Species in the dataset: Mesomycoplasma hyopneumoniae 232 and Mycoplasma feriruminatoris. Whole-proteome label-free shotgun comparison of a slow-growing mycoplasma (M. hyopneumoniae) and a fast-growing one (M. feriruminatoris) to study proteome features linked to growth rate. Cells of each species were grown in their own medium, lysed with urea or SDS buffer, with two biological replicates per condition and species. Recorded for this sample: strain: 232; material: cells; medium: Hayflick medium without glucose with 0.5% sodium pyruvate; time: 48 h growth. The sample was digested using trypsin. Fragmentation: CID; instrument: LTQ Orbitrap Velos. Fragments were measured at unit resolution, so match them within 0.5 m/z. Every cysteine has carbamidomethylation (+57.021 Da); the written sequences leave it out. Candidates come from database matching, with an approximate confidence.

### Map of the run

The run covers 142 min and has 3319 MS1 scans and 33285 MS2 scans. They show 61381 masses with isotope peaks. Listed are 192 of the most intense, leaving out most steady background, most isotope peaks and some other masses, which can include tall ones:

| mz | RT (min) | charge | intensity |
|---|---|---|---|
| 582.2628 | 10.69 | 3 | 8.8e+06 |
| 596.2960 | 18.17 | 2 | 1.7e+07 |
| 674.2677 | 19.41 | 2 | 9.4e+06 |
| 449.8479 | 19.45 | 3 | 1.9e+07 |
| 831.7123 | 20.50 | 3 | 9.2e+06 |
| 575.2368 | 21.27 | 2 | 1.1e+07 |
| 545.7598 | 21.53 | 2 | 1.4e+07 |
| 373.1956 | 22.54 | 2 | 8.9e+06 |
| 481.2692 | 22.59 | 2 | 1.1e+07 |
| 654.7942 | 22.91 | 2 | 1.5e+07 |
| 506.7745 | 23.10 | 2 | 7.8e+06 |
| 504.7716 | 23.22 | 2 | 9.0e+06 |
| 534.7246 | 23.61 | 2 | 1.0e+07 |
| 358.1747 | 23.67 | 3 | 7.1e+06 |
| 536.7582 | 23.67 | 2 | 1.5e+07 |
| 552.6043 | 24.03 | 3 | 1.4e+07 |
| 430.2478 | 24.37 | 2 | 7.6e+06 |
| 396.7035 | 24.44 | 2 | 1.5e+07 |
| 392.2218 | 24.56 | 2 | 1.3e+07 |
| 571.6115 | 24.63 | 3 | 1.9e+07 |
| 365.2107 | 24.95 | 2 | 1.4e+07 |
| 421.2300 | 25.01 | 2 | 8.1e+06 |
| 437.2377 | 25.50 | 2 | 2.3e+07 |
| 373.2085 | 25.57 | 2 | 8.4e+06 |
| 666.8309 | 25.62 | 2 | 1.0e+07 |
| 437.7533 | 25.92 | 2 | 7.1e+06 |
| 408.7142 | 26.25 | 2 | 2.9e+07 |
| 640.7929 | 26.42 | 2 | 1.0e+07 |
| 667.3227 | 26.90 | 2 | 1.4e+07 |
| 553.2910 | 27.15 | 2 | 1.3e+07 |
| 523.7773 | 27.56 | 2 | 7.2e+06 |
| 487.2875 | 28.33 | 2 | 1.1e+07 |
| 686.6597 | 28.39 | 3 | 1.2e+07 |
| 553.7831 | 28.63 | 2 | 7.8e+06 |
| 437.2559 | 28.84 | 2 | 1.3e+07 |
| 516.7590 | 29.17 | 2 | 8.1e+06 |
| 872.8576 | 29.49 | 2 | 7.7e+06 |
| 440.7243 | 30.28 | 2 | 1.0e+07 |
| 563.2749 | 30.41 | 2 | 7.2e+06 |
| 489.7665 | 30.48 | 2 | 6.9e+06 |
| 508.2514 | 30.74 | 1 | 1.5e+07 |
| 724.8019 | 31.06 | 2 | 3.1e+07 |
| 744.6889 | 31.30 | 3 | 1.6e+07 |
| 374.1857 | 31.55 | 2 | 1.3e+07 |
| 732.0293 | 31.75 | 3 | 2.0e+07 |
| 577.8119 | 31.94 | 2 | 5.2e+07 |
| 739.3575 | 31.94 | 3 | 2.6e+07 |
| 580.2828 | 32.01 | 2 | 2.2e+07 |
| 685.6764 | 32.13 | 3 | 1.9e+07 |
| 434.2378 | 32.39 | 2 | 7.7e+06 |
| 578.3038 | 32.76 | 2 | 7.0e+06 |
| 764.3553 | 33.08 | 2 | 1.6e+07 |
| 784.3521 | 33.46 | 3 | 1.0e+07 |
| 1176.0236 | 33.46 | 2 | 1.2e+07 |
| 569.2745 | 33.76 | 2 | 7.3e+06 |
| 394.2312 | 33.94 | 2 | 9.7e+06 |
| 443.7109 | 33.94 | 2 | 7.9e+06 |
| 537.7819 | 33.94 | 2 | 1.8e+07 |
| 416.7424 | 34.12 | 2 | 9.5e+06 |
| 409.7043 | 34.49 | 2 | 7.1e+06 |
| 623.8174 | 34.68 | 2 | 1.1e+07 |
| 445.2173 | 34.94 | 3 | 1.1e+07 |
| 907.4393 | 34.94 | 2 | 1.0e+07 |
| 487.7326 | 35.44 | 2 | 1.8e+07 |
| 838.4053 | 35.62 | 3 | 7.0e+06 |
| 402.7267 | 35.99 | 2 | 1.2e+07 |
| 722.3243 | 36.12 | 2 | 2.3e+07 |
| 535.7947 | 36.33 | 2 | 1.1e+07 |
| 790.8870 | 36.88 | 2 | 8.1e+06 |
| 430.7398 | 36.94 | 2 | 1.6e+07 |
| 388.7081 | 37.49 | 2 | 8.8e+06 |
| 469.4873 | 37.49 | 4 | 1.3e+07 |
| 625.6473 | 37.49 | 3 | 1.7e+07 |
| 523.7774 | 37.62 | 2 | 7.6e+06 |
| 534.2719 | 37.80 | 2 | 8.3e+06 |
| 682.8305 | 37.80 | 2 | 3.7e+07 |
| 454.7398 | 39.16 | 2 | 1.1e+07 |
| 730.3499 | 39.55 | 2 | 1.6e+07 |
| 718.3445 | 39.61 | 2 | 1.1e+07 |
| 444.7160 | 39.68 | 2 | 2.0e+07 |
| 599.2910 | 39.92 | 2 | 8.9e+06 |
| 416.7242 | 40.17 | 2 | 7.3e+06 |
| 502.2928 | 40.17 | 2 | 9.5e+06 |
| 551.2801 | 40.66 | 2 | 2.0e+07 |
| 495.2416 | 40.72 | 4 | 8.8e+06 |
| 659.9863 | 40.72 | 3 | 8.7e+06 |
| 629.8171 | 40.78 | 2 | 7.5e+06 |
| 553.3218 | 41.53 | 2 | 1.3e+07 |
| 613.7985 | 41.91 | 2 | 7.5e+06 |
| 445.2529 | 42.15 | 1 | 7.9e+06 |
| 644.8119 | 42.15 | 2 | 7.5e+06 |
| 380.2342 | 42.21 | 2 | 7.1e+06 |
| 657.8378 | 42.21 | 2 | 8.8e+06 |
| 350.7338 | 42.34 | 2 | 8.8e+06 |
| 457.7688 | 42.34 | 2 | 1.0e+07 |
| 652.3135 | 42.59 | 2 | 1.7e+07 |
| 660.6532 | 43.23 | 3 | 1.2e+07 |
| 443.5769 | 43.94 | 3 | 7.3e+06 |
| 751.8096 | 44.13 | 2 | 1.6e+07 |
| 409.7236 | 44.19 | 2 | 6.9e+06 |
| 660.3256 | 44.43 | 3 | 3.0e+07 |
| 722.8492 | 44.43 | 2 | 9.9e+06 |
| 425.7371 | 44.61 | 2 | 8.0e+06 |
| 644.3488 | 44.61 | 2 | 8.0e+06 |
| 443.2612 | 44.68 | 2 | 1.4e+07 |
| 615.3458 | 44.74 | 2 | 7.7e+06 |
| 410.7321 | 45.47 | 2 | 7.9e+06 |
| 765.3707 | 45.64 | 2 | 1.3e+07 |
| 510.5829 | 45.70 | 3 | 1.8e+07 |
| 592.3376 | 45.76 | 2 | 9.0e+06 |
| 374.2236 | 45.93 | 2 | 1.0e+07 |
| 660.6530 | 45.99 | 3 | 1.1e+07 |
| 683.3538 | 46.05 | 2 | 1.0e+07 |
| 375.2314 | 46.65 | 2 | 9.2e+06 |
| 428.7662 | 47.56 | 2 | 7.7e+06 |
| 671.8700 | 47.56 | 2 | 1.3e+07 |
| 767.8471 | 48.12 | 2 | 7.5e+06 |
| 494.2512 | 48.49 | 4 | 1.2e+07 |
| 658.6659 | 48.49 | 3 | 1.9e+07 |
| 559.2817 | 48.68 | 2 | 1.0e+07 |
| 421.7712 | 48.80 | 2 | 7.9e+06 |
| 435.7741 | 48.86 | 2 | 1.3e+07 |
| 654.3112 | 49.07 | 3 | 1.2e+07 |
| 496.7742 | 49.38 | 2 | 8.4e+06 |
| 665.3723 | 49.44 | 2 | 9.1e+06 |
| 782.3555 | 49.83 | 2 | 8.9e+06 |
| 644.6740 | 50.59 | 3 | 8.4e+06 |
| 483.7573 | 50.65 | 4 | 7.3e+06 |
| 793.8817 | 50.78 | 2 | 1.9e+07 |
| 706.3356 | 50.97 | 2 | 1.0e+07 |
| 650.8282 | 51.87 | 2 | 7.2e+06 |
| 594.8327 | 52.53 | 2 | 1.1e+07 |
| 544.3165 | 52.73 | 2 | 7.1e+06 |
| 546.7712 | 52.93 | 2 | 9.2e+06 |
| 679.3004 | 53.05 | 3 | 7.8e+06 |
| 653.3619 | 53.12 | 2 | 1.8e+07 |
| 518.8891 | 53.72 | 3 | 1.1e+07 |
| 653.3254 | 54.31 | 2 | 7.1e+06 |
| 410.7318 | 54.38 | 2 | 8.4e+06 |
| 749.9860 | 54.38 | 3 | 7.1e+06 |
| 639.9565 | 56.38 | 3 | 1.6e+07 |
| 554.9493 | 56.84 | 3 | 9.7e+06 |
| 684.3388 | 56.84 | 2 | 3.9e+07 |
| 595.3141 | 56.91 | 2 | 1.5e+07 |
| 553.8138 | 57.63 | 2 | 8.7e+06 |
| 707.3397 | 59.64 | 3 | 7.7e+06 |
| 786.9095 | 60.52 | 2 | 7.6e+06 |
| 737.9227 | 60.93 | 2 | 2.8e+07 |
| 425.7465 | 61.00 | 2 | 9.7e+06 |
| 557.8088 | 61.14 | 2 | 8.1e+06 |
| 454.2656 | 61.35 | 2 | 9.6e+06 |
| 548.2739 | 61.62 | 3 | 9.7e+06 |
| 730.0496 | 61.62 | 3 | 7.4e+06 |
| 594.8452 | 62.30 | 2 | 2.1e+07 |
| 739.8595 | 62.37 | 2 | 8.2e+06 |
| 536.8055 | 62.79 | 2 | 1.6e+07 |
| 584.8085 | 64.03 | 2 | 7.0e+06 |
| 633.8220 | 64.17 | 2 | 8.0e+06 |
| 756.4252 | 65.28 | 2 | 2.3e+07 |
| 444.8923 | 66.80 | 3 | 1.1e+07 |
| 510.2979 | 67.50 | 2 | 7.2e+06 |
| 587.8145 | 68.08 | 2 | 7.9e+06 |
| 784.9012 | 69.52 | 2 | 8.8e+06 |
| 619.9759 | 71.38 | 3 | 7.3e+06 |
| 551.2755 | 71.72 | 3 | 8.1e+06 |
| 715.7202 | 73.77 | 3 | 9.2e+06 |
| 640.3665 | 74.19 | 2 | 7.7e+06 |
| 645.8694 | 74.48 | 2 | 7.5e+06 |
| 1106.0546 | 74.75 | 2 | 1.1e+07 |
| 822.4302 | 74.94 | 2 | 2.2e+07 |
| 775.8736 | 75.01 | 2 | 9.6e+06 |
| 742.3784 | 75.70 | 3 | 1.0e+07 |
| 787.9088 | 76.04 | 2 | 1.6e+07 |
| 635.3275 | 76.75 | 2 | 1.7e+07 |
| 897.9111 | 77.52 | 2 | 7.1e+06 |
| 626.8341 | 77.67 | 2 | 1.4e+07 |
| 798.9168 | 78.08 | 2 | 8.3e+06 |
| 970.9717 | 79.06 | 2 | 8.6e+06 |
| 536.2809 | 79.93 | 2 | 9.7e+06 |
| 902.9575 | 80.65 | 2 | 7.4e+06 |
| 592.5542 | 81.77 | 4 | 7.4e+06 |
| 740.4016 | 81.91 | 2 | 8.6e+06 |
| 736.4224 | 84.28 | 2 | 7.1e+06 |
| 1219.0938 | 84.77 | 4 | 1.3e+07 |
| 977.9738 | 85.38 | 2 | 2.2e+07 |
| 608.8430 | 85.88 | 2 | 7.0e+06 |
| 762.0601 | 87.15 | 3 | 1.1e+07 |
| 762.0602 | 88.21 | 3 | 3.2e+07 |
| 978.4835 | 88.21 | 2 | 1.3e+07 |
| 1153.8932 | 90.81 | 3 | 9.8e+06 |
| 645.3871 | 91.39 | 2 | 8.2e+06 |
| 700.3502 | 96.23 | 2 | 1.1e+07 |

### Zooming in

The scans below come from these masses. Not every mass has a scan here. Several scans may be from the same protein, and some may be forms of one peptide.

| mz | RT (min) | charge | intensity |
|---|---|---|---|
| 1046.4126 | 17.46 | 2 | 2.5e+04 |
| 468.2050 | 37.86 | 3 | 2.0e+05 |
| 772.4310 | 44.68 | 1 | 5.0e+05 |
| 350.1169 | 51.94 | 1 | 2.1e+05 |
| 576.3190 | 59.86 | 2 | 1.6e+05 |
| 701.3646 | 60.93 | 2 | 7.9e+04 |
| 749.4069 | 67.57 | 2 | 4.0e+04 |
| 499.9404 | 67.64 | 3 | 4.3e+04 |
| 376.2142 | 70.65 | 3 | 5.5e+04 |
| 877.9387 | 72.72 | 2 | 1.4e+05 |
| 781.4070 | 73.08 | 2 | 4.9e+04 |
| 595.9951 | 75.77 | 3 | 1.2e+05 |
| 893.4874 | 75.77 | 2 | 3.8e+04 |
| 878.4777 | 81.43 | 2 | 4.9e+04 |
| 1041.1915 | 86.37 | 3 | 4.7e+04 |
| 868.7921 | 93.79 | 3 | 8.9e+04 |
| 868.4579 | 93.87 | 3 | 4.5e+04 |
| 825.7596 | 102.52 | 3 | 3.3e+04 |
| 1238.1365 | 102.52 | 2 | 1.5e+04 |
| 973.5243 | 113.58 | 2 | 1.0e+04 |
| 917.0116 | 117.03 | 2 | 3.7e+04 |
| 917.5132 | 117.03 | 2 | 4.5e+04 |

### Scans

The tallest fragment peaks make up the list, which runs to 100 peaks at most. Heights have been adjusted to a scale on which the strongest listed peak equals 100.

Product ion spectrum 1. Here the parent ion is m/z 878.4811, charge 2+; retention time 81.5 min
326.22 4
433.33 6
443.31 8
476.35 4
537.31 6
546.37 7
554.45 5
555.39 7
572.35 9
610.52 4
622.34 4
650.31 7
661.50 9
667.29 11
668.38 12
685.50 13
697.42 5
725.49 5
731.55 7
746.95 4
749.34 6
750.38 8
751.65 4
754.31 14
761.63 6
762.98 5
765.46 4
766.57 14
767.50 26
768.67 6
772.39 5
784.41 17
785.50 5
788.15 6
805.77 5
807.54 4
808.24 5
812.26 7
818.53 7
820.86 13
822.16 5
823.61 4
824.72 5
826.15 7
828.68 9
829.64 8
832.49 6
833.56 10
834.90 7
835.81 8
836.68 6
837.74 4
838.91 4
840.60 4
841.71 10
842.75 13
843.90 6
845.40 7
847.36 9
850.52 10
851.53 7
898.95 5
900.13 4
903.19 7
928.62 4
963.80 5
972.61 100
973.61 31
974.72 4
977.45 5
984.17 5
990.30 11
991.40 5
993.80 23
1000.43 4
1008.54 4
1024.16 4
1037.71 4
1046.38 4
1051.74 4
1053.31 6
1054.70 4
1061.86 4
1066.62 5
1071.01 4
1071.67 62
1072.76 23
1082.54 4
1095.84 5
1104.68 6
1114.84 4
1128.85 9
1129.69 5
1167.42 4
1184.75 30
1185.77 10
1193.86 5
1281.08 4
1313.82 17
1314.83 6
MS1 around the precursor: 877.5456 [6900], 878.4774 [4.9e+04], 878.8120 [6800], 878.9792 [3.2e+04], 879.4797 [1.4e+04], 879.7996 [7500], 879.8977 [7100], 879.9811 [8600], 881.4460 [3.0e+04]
Top hit: NTNLEIVTPIDITGQK - highly likely
Source protein: Glycerol transporter subunit A (gtsA, Q600R3, Mesomycoplasma hyopneumoniae)
Peak assignments: {"433.33": "y4", "443.31": "b4", "546.37": "y5", "555.39": "b5-17", "572.35": "b5", "661.50": "y6", "667.29": "b6-18", "668.38": "b6-17", "685.50": "b6", "766.57": "b7-18", "767.50": "b7-17", "768.67": "b7-17 M+1", "784.41": "b7", "785.50": "b7 M+1", "972.61": "y9", "973.61": "y9 M+1", "1071.67": "y10", "1072.76": "y10 M+1", "1184.75": "y11", "1185.77": "y11 M+1", "1313.82": "y12", "1314.83": "y12 M+1"}

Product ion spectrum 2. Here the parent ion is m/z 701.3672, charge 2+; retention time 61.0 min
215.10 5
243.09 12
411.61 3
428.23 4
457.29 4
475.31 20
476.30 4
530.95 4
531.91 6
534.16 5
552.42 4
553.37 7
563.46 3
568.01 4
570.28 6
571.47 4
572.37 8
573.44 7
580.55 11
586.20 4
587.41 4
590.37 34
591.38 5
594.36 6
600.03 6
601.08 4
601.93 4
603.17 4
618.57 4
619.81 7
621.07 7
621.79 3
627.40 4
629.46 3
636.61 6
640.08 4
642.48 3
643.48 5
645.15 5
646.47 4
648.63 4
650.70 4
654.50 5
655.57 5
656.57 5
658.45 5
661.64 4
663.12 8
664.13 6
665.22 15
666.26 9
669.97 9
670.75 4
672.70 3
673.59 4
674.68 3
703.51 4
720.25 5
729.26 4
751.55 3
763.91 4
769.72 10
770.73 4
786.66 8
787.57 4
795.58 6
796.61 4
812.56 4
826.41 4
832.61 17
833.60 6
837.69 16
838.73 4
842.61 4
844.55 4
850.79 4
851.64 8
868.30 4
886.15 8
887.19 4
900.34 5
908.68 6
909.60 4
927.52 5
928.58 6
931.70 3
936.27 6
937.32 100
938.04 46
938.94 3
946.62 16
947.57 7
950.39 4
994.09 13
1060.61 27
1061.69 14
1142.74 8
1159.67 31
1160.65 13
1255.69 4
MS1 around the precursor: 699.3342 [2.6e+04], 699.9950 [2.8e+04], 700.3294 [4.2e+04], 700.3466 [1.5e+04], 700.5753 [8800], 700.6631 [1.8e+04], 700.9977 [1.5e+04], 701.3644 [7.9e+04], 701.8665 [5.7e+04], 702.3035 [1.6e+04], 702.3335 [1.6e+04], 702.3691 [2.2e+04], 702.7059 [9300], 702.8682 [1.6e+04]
Top hit: IEVNNELDSLQK - almost certain
Source protein: Ribosomal RNA small subunit methyltransferase H (rsmH, Q600P9, Mesomycoplasma hyopneumoniae)
Peak assignments: {"215.10": "a2", "243.09": "b2", "428.23": "a4", "457.29": "y4-18", "475.31": "y4", "476.30": "y4 M+1", "552.42": "b5-18", "553.37": "b5-17", "570.28": "b5", "572.37": "y5-18", "580.55": "y10^2+", "590.37": "y5", "591.38": "y5 M+1", "703.51": "y6", "812.56": "b7", "832.61": "y7", "833.60": "y7 M+1", "927.52": "b8", "928.58": "y8-18", "946.62": "y8", "947.57": "y8 M+1", "1060.61": "y9", "1061.69": "y9 M+1", "1159.67": "y10", "1160.65": "y10 M+1", "1255.69": "b11"}

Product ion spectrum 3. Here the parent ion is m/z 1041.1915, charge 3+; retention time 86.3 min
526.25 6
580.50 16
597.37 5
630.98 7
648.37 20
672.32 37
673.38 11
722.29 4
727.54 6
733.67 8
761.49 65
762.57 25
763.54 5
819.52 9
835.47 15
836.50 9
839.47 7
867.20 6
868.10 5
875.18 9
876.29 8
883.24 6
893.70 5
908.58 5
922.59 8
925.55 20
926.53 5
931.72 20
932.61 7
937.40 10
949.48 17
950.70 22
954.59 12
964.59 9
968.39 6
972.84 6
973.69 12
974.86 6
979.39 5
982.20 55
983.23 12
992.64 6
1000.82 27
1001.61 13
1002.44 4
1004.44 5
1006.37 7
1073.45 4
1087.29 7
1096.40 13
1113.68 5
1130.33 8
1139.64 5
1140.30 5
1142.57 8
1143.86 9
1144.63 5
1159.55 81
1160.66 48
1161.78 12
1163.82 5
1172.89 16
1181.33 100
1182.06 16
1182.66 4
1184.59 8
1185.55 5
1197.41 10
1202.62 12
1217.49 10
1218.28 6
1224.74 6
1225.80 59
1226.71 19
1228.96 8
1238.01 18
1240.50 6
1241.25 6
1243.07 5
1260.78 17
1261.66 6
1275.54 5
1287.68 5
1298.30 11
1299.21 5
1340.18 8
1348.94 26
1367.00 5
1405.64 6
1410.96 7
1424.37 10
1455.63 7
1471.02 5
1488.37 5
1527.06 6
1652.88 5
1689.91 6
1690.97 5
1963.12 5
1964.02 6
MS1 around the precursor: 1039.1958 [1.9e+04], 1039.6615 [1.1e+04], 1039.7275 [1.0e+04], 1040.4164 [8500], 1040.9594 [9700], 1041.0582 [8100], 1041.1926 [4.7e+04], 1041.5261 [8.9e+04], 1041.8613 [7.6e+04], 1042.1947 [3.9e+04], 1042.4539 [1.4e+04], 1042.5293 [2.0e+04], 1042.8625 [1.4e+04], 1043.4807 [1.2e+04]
Top hit: HAGGIIVIPQNQEIEDFTPINYPANNEK - highly likely
Source protein: DNA polymerase III PolC-type (polC, Q600A7, Mesomycoplasma hyopneumoniae)
Peak assignments: {"580.50": "y10^2+", "630.98": "y11^2+", "648.37": "b7", "672.32": "y6", "673.38": "y6 M+1", "761.49": "b8", "762.57": "b8 M+1", "835.47": "y7", "836.50": "y7 M+1", "922.59": "b17-18^2+", "931.72": "b17^2+", "949.48": "y8", "982.20": "b18^2+", "1087.29": "b20^2+", "1142.57": "y10-17", "1159.55": "y10", "1160.66": "y10 M+1", "1181.33": "y20^2+", "1225.80": "b22^2+", "1238.01": "y21^2+", "1260.78": "y11", "1261.66": "y11 M+1", "1488.37": "b27^2+", "1963.12": "b18", "1964.02": "b18 M+1"}

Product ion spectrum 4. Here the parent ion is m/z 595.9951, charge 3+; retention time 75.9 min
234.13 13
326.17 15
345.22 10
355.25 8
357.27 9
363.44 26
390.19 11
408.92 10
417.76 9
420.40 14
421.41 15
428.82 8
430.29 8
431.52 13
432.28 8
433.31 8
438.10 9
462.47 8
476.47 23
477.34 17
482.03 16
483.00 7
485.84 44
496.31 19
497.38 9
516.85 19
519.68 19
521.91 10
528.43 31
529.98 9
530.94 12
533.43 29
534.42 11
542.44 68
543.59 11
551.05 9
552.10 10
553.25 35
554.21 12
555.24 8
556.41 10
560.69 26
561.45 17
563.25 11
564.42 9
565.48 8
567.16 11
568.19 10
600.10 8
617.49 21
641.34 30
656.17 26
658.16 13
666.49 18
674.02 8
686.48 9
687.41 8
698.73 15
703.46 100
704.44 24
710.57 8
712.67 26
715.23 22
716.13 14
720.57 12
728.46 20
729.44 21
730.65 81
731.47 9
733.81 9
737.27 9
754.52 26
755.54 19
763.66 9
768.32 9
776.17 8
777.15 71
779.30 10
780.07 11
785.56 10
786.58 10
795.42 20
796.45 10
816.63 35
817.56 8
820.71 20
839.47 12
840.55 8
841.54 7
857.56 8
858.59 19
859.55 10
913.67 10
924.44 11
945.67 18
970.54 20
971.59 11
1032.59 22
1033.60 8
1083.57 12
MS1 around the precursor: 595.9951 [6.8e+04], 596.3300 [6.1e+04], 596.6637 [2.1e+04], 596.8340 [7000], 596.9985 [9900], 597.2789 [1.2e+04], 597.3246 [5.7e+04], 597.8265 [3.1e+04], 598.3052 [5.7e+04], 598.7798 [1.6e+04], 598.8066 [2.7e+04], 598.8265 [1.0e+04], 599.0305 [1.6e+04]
Top hit: LRDQQISELINLESK - almost certain
Source protein: Probable serine hydroxymethyltransferase (glyA, Q601P7, Mesomycoplasma hyopneumoniae)
Peak assignments: {"234.13": "y2", "357.27": "a3", "363.44": "y3", "408.92": "y7^2+", "421.41": "b7^2+", "476.47": "y4", "485.84": "b8^2+", "516.85": "y9^2+", "542.44": "b9^2+", "641.34": "b5", "656.17": "b11^2+", "703.46": "y6", "704.44": "y6 M+1", "712.67": "b12^2+", "754.52": "b6", "777.15": "b13^2+", "816.63": "y7", "817.56": "y7 M+1", "820.71": "b14^2+", "945.67": "y8", "970.54": "b8", "971.59": "b8 M+1", "1032.59": "y9", "1033.60": "y9 M+1", "1083.57": "b9"}

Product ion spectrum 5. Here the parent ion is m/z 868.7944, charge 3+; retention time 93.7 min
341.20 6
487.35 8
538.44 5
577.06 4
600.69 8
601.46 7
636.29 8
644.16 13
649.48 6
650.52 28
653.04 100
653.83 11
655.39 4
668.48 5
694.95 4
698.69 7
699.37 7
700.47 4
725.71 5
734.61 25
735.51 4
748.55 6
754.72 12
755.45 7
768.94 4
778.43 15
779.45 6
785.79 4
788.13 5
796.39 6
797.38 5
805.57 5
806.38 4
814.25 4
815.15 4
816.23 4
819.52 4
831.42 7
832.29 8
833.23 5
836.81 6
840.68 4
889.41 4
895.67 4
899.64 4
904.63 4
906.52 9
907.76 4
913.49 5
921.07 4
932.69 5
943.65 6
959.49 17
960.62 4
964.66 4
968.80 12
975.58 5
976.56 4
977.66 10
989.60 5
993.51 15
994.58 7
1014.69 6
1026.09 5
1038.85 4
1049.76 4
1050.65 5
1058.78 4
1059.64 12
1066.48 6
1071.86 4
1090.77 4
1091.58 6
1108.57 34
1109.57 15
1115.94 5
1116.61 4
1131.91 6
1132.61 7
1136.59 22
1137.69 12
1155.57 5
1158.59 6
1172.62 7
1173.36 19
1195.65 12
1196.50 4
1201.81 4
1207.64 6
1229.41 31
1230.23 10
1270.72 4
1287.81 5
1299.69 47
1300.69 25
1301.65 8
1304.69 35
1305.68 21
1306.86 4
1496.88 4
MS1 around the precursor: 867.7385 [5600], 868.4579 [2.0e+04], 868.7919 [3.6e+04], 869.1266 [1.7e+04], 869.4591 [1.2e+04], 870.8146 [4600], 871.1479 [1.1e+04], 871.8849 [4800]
Top hit: KLVPVMYTGFYPVDSQQYNLLK as its M+1 isotope - almost certain
Source protein: Elongation factor 4 (lepA, Q9ZHZ8, Mesomycoplasma hyopneumoniae)
Peak assignments: {"341.20": "b3", "487.35": "y4", "650.52": "b11^2+ or y5", "653.04": "y11^2+", "668.48": "b6", "734.61": "y12^2+", "748.55": "b13^2+", "778.43": "y6", "779.45": "y6 M+1", "831.42": "b7", "906.52": "y7", "913.49": "b16^2+", "959.49": "y16-18^2+", "968.80": "y16^2+ or b17-18^2+", "977.66": "b17^2+", "989.60": "b9", "993.51": "y8", "994.58": "y8 M+1", "1091.58": "y9-17", "1108.57": "y9", "1109.57": "y9 M+1", "1136.59": "b10", "1137.69": "b10 M+1", "1207.64": "y10", "1229.41": "b21^2+", "1299.69": "b11", "1300.69": "b11 M+1", "1304.69": "y11", "1305.68": "y11 M+1"}

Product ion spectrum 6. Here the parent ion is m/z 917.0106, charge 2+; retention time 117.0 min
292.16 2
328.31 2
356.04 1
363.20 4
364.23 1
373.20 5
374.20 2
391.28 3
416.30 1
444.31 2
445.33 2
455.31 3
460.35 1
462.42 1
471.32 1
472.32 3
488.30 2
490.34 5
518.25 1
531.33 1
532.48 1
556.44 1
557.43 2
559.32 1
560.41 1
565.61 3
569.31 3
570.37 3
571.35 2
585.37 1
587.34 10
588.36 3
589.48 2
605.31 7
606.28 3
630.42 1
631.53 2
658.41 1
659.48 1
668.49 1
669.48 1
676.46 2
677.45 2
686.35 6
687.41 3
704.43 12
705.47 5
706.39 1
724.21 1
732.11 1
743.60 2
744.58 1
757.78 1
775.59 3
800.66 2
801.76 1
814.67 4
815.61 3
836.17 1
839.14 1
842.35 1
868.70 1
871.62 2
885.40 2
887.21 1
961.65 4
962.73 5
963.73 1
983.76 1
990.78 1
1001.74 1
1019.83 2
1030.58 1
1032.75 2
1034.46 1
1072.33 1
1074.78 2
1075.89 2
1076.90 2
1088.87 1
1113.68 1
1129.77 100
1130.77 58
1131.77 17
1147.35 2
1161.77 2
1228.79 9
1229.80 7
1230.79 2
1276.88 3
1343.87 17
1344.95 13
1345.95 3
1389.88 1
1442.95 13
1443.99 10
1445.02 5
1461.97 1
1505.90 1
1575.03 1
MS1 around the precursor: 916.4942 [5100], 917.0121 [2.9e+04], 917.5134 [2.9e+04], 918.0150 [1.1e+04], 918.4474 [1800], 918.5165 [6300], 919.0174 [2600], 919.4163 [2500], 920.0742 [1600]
Top hit: SFGVVDVPQEAFLAILK - almost certain
Source protein: Elongation factor 4 (lepA, Q9ZHZ8, Mesomycoplasma hyopneumoniae)
Peak assignments: {"292.16": "b3", "363.20": "a4", "391.28": "b4", "472.32": "b5-18", "490.34": "b5", "565.61": "y10^2+", "587.34": "b6-18", "588.36": "b6-18 M+1", "605.31": "b6", "606.28": "b6 M+1", "686.35": "b7-18", "704.43": "b7 or y6", "775.59": "y7", "1129.77": "y10", "1130.77": "y10 M+1", "1228.79": "y11", "1229.80": "y11 M+1", "1276.88": "b12", "1343.87": "y12", "1344.95": "y12 M+1", "1442.95": "y13", "1443.99": "y13 M+1"}

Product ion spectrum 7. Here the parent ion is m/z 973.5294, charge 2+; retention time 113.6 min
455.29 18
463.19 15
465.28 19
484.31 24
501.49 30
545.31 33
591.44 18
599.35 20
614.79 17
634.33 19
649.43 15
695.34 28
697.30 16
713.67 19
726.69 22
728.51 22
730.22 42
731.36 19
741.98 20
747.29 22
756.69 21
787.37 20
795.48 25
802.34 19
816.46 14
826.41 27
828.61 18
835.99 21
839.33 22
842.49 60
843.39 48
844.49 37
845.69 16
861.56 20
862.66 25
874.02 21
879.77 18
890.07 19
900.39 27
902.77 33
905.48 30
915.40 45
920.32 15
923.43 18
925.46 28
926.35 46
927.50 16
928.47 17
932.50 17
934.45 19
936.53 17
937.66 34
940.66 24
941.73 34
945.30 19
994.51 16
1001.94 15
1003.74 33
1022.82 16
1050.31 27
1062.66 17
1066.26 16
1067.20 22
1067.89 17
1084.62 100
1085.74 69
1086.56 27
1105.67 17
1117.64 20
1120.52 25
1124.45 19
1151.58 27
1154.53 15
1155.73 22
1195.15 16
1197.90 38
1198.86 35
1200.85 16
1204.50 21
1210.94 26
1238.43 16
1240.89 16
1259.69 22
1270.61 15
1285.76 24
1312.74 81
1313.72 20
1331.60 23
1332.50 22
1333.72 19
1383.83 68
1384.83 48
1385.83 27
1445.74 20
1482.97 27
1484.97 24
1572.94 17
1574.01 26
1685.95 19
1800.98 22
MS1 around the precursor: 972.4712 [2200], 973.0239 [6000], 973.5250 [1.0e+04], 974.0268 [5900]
Top hit: NSNFVADLIENNIQIIK as its M+1 isotope - highly likely
Source protein: DNA polymerase III PolC-type (polC, Q600A7, Mesomycoplasma hyopneumoniae)
Peak assignments: {"463.19": "b4", "484.31": "y4-17", "501.49": "y4", "545.31": "b5-17", "599.35": "y10^2+", "728.51": "y6", "741.98": "y13^2+", "842.49": "y7", "861.56": "b8", "1084.62": "y9", "1085.74": "y9 M+1", "1197.90": "y10", "1198.86": "y10 M+1", "1312.74": "y11", "1313.72": "y11 M+1", "1331.60": "b12", "1332.50": "b12 M+1", "1383.83": "y12", "1384.83": "y12 M+1", "1482.97": "y13", "1685.95": "b15"}

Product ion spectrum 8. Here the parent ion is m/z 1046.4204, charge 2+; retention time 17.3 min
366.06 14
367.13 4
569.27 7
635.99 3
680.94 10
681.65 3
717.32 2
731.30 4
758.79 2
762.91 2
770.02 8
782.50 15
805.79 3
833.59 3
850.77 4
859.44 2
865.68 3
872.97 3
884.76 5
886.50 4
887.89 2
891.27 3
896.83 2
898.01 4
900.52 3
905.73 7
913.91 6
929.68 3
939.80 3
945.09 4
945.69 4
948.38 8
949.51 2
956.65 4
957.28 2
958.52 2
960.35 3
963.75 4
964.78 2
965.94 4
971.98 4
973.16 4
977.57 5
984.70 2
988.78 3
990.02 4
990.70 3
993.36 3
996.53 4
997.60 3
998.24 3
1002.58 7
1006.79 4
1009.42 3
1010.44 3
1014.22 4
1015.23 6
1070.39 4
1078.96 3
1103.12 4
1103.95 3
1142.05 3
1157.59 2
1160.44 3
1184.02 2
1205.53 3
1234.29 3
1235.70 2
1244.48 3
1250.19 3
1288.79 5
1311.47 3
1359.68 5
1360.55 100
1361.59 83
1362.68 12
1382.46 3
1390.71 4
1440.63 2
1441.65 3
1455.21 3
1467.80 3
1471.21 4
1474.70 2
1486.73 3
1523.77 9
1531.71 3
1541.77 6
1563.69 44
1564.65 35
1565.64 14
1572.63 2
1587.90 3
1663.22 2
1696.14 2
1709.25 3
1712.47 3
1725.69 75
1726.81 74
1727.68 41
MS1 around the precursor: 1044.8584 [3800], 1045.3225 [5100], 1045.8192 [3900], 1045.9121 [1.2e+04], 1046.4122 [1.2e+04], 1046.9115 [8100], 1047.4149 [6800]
Top hit: unassigned

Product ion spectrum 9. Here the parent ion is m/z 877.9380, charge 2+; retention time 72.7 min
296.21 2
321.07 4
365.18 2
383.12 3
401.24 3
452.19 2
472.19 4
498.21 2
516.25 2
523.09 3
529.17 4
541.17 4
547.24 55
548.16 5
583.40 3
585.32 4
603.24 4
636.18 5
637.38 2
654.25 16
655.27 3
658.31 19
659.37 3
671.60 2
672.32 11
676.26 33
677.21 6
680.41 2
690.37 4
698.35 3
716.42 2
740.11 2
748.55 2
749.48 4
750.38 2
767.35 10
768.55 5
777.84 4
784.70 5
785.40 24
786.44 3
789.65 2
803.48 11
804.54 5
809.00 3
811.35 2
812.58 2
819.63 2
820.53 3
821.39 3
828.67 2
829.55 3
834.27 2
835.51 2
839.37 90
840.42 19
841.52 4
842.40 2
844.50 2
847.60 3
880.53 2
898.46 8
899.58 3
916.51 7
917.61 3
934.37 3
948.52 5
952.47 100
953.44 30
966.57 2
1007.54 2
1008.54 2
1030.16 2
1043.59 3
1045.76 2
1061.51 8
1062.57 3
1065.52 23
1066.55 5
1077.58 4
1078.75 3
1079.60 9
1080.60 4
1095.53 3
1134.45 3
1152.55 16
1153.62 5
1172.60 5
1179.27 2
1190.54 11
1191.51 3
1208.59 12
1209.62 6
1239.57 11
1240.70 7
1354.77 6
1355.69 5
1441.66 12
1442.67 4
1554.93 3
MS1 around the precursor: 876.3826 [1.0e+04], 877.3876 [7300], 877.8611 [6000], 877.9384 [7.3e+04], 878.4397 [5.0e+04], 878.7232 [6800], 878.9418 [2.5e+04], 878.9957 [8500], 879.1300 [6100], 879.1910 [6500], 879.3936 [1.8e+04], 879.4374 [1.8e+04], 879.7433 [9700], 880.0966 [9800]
Top hit: ISLSDSSIIYEPESSK - almost certain
Source protein: Elongation factor 4 (lepA, Q9ZHZ8, Mesomycoplasma hyopneumoniae)
Peak assignments: {"296.21": "b3-18", "321.07": "y3", "383.12": "b4-18", "401.24": "b4", "498.21": "b5-18", "516.25": "b5", "547.24": "y5", "548.16": "y5 M+1", "585.32": "b6-18", "603.24": "b6", "658.31": "y6-18", "672.32": "b7-18", "676.26": "y6", "677.21": "y6 M+1", "690.37": "b7", "777.84": "y14^2+", "785.40": "b8-18", "786.44": "b8-18 M+1", "803.48": "b8", "804.54": "b8 M+1", "839.37": "y7", "840.42": "y7 M+1", "898.46": "b9-18", "899.58": "b9-18 M+1", "916.51": "b9", "917.61": "b9 M+1", "934.37": "y8-18", "952.47": "y8", "953.44": "y8 M+1", "1061.51": "b10-18", "1062.57": "b10-18 M+1", "1065.52": "y9", "1066.55": "y9 M+1", "1079.60": "b10", "1080.60": "b10 M+1", "1152.55": "y10", "1153.62": "y10 M+1", "1190.54": "b11-18", "1191.51": "b11-18 M+1", "1208.59": "b11", "1209.62": "b11 M+1", "1239.57": "y11", "1240.70": "y11 M+1", "1441.66": "y13", "1442.67": "y13 M+1"}

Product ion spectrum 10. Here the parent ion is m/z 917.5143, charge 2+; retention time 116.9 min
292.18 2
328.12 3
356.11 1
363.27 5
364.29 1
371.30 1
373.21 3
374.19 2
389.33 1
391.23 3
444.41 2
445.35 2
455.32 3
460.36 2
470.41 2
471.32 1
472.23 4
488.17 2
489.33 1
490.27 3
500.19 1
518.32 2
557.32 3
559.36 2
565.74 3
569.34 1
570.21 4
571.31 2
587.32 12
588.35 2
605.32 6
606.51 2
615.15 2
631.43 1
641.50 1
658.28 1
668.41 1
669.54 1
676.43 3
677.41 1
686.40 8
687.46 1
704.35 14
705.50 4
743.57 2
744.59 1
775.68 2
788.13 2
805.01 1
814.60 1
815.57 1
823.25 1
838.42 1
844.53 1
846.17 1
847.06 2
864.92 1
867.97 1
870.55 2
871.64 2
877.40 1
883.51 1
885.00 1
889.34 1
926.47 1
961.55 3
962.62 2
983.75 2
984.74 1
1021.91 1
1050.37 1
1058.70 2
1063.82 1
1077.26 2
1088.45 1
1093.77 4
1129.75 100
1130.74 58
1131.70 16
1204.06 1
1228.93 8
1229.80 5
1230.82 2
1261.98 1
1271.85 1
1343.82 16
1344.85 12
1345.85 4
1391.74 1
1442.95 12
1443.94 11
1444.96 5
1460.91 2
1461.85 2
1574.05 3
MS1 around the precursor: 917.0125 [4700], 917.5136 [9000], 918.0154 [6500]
Top hit: SFGVVDVPQEAFLAILK as its M+1 isotope - almost certain
Source protein: Elongation factor 4 (lepA, Q9ZHZ8, Mesomycoplasma hyopneumoniae)
Peak assignments: {"363.27": "a4", "391.23": "b4", "444.41": "y4", "472.23": "b5-18", "490.27": "b5", "557.32": "y5", "587.32": "b6-18", "588.35": "b6-18 M+1", "605.32": "b6", "606.51": "b6 M+1", "676.43": "a7", "686.40": "b7-18 or y6-18", "704.35": "b7 or y6", "775.68": "y7", "1129.75": "y10", "1130.74": "y10 M+1", "1228.93": "y11", "1229.80": "y11 M+1", "1343.82": "y12", "1344.85": "y12 M+1", "1442.95": "y13", "1443.94": "y13 M+1", "1574.05": "b15"}

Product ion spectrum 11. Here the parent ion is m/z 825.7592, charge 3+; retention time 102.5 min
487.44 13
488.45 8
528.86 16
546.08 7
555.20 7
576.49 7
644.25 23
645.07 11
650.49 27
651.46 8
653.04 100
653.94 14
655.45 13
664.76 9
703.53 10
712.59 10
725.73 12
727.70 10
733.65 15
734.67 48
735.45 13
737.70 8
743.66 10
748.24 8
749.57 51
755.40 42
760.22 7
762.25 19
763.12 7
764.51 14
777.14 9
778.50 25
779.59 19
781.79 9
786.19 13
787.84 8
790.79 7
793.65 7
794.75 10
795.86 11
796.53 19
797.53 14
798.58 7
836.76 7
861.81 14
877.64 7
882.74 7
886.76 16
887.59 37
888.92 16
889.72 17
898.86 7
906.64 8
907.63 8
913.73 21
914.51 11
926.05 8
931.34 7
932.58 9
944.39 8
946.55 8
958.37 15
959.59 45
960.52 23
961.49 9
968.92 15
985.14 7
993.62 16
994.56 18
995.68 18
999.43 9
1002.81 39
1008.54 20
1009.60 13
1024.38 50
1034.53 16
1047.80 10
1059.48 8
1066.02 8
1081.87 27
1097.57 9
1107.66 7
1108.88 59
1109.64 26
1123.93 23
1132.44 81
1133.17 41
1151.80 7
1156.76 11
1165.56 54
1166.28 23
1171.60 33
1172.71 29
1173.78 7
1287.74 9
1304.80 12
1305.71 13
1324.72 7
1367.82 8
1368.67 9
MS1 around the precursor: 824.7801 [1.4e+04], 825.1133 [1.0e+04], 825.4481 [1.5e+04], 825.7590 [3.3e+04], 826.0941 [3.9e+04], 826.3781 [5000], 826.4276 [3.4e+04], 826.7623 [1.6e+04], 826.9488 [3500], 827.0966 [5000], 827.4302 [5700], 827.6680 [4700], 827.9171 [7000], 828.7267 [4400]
Top hit: LVPVMYTGFYPVDSQQYNLLK - almost certain
Source protein: Elongation factor 4 (lepA, Q9ZHZ8, Mesomycoplasma hyopneumoniae)
Peak assignments: {"487.44": "y4", "650.49": "y5", "651.46": "y5 M+1", "653.04": "y11^2+", "734.67": "y12^2+", "778.50": "y6", "836.76": "y14^2+", "906.64": "y7", "913.73": "b16^2+", "993.62": "y8", "1008.54": "b9", "1009.60": "b9 M+1", "1108.88": "b19^2+", "1132.44": "y19^2+", "1165.56": "b20^2+", "1171.60": "b10", "1172.71": "b10 M+1", "1287.74": "y11-17", "1304.80": "y11", "1367.82": "b12"}

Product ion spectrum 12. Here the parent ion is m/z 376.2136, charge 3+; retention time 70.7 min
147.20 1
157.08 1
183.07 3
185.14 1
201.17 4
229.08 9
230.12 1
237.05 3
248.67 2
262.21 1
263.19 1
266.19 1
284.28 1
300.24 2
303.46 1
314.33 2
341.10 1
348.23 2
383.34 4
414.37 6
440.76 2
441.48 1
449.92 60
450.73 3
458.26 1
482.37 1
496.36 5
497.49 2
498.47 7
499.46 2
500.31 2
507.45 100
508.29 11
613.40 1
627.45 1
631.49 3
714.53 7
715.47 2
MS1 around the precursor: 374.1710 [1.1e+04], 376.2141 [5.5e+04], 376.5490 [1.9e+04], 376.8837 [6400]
Top hit: IDALSMIVHK - almost certain
Source protein: Elongation factor 4 (lepA, Q9ZHZ8, Mesomycoplasma hyopneumoniae)
Peak assignments: {"201.17": "a2", "229.08": "b2", "300.24": "b3", "383.34": "y3", "414.37": "y7^2+", "449.92": "y8^2+", "496.36": "y4", "497.49": "y4 M+1", "498.47": "y9-18^2+", "507.45": "y9^2+", "627.45": "y5", "631.49": "b6", "714.53": "y6", "715.47": "y6 M+1"}

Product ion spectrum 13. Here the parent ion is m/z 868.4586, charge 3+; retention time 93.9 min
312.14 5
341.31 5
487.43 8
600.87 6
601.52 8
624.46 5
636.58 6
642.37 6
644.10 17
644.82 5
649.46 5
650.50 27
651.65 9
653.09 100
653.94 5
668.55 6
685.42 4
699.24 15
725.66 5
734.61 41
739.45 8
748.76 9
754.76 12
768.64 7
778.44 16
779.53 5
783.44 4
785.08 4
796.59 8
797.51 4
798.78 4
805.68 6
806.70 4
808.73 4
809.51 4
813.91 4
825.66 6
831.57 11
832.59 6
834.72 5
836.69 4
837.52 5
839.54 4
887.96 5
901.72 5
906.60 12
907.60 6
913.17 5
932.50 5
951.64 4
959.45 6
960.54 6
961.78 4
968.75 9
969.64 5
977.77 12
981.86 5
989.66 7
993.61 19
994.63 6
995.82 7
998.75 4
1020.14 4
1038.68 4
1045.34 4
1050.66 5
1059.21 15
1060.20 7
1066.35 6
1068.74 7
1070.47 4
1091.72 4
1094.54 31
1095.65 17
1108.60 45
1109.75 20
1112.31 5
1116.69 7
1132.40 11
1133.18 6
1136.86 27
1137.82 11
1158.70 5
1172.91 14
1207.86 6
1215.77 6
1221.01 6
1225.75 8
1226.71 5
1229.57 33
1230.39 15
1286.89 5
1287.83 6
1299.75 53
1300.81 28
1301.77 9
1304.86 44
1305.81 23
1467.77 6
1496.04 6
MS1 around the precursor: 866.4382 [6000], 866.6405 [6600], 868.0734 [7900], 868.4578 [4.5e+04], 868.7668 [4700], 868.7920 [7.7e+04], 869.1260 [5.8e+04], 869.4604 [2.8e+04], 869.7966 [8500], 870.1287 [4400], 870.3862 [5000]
Compared with scan 11, the neutral mass is about 128.10 Da heavier. Recurring here: scan 11's y6, y7, y8, y11, y11^2+, y12^2+, y14^2+ and y19^2+. Moved by the same mass, divided by the ion's charge: that scan's b10 to 1299.75 (b11 here), b16^2+ to 977.77 (b17^2+ here), b20^2+ to 1229.57 (b21^2+ here).
Top hit: KLVPVMYTGFYPVDSQQYNLLK - almost certain
Source protein: Elongation factor 4 (lepA, Q9ZHZ8, Mesomycoplasma hyopneumoniae)
Peak assignments: {"341.31": "b3", "487.43": "y4", "644.10": "y11-18^2+", "653.09": "y11^2+", "668.55": "b6", "699.24": "b12^2+", "734.61": "y12^2+", "748.76": "b13^2+", "778.44": "y6", "779.53": "y6 M+1", "831.57": "b7", "832.59": "b7 M+1", "836.69": "y14^2+", "906.60": "y7", "907.60": "y7 M+1", "968.75": "y16^2+ or b17-18^2+", "977.77": "b17^2+", "989.66": "b9", "993.61": "y8", "994.63": "y8 M+1", "1059.21": "b18^2+", "1108.60": "y9", "1109.75": "y9 M+1", "1132.40": "y19^2+", "1172.91": "b20^2+ or y20-18^2+", "1207.86": "y10", "1229.57": "b21^2+", "1299.75": "b11", "1300.81": "b11 M+1", "1304.86": "y11", "1305.81": "y11 M+1", "1467.77": "y12"}

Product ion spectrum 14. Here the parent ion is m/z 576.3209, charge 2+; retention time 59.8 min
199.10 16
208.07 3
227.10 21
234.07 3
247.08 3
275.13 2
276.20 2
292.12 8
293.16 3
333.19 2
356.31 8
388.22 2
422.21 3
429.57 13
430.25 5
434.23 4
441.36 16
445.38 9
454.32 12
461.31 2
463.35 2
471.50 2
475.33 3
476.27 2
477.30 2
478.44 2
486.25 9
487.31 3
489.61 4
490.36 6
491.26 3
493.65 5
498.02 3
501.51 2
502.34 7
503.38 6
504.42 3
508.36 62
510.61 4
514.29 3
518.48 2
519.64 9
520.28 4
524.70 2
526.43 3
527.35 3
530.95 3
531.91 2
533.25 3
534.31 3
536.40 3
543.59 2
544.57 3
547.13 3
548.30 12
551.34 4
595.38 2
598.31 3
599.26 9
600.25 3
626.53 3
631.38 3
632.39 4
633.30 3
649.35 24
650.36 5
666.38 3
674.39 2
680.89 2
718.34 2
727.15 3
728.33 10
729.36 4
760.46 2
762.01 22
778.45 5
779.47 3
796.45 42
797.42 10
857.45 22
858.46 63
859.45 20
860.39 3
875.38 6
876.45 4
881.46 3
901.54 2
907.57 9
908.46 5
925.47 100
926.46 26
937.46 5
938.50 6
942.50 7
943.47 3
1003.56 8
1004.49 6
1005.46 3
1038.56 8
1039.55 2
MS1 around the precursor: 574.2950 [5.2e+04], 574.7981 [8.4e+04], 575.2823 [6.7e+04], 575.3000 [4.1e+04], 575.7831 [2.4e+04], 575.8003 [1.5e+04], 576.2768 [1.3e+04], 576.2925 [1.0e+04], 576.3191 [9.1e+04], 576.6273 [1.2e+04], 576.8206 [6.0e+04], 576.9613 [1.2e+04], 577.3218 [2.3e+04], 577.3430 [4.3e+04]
Top hit: ILEFTNTVSK - almost certain
Source protein: Elongation factor 4 (lepA, Q9ZHZ8, Mesomycoplasma hyopneumoniae)
Peak assignments: {"199.10": "a2", "227.10": "b2", "234.07": "y2", "333.19": "y3", "356.31": "b3", "434.23": "y4", "454.32": "y8-18^2+", "475.33": "a4", "486.25": "b4-17", "487.31": "b4-17 M+1", "519.64": "y9^2+", "548.30": "y5", "631.38": "y6-18", "649.35": "y6", "650.36": "y6 M+1", "718.34": "b6", "778.45": "y7-18", "796.45": "y7", "797.42": "y7 M+1", "901.54": "b8-17", "925.47": "y8", "926.46": "y8 M+1", "1038.56": "y9", "1039.55": "y9 M+1"}

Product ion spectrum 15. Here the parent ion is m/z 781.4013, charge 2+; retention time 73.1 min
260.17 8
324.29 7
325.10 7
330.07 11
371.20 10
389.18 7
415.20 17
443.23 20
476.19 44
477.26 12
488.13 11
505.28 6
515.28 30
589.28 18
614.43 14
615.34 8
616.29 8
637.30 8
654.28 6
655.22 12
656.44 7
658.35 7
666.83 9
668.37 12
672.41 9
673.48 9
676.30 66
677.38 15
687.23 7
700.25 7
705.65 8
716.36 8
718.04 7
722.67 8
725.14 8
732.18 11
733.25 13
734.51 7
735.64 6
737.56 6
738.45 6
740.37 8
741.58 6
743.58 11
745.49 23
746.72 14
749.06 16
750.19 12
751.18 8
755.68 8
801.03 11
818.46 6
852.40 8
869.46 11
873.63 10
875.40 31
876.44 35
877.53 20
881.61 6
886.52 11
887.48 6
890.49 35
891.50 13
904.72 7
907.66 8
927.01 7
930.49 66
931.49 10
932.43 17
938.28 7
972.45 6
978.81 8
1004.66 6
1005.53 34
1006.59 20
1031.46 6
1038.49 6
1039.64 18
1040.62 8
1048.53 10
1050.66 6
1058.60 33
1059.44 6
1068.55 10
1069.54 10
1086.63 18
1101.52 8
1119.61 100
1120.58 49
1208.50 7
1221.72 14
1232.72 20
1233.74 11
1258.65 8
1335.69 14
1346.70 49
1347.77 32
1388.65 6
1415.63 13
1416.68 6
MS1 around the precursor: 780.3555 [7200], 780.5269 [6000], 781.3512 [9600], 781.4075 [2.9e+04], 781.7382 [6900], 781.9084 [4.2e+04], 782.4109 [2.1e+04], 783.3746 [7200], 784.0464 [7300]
Top hit: SQNINDLTSLSEIK - highly likely
Source protein: DNA polymerase III PolC-type (polC, Q600A7, Mesomycoplasma hyopneumoniae)
Peak assignments: {"260.17": "y2", "330.07": "b3", "371.20": "y3-18", "389.18": "y3", "415.20": "a4", "443.23": "b4", "476.19": "y4", "477.26": "y4 M+1", "589.28": "y5", "654.28": "b6-18", "655.22": "b6-17", "658.35": "y6-18", "672.41": "b6", "676.30": "y6", "677.38": "y6 M+1", "869.46": "b8-17", "886.52": "b8", "887.48": "b8 M+1", "890.49": "y8", "891.50": "y8 M+1", "1005.53": "y9", "1006.59": "y9 M+1", "1068.55": "b10-18", "1086.63": "b10", "1101.52": "y10-18", "1119.61": "y10", "1120.58": "y10 M+1", "1232.72": "y11", "1233.74": "y11 M+1", "1346.70": "y12", "1347.77": "y12 M+1", "1415.63": "b13", "1416.68": "b13 M+1"}

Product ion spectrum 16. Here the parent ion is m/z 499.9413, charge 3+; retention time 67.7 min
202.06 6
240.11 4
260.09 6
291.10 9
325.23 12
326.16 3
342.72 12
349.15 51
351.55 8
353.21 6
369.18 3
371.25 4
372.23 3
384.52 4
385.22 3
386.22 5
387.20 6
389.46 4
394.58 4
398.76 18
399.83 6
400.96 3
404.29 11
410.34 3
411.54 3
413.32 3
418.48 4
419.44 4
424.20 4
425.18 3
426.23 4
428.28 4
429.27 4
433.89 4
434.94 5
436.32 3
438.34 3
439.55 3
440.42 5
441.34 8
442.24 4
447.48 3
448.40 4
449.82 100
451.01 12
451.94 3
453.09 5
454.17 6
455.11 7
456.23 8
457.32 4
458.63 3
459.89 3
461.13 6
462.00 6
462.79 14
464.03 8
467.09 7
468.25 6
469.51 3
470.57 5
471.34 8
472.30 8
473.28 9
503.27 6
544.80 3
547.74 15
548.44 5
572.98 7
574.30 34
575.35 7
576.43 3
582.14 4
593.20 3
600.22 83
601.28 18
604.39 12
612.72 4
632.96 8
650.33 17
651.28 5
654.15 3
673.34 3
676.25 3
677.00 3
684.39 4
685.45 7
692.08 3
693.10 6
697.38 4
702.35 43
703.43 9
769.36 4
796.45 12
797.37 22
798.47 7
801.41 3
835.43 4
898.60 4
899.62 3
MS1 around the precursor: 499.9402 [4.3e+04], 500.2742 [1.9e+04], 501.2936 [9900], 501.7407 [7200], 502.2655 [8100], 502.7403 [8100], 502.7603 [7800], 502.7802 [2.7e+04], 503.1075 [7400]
Top hit: HSFEVPVQAVIGSK - almost certain
Source protein: Elongation factor 4 (lepA, Q9ZHZ8, Mesomycoplasma hyopneumoniae)
Peak assignments: {"291.10": "y3", "342.72": "y7-18^2+", "349.15": "b6^2+", "386.22": "y4-18", "398.76": "b7^2+", "404.29": "y4", "449.82": "y9^2+", "462.79": "b8^2+", "503.27": "y5", "547.74": "b10^2+", "574.30": "y6", "575.35": "y6 M+1", "600.22": "b5", "601.28": "b5 M+1", "604.39": "b11^2+", "632.96": "b12^2+", "702.35": "y7", "703.43": "y7 M+1", "796.45": "b7", "801.41": "y8"}

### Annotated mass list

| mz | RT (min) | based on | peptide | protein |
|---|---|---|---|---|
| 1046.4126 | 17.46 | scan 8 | unassigned | - |
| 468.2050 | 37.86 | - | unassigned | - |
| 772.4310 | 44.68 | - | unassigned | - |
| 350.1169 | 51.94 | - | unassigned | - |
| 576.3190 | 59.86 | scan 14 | ILEFTNTVSK | lepA |
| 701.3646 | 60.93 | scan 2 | IEVNNELDSLQK | rsmH |
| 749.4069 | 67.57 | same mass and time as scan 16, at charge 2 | HSFEVPVQAVIGSK | lepA |
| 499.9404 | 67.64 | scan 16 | HSFEVPVQAVIGSK | lepA |
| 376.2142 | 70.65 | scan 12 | IDALSMIVHK | lepA |
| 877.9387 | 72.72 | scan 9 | ISLSDSSIIYEPESSK | lepA |
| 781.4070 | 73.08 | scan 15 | SQNINDLTSLSEIK | polC |
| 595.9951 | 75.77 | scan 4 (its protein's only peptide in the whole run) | LRDQQISELINLESK | glyA (rests on one peptide) |
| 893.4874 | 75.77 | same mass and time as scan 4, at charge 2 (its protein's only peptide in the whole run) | LRDQQISELINLESK | glyA (rests on one peptide) |
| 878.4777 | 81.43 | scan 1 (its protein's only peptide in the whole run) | NTNLEIVTPIDITGQK | gtsA (rests on one peptide) |
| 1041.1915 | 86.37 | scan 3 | HAGGIIVIPQNQEIEDFTPINYPANNEK | polC |
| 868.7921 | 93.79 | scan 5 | KLVPVMYTGFYPVDSQQYNLLK as its M+1 isotope | lepA |
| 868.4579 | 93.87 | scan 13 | KLVPVMYTGFYPVDSQQYNLLK | lepA |
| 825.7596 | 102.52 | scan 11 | LVPVMYTGFYPVDSQQYNLLK | lepA |
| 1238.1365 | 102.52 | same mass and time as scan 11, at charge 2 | LVPVMYTGFYPVDSQQYNLLK | lepA |
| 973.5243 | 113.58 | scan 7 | NSNFVADLIENNIQIIK as its M+1 isotope | polC |
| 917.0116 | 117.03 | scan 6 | SFGVVDVPQEAFLAILK | lepA |
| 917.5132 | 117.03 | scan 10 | SFGVVDVPQEAFLAILK as its M+1 isotope | lepA |

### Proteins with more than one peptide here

- Scans 3, 7 and 15: 3 peptides of DNA polymerase III PolC-type (polC, Q600A7, Mesomycoplasma hyopneumoniae). These scans cover residues 579-592, 804-820 and 1064-1091 of its 1469 residues.
- Scans 5, 6, 9, 10, 11, 12, 13, 14 and 16: 7 peptides of Elongation factor 4 (lepA, Q9ZHZ8, Mesomycoplasma hyopneumoniae). These scans cover residues 26-35, 288-309, 315-330, 491-500, 521-534 and 576-592 of its 598 residues.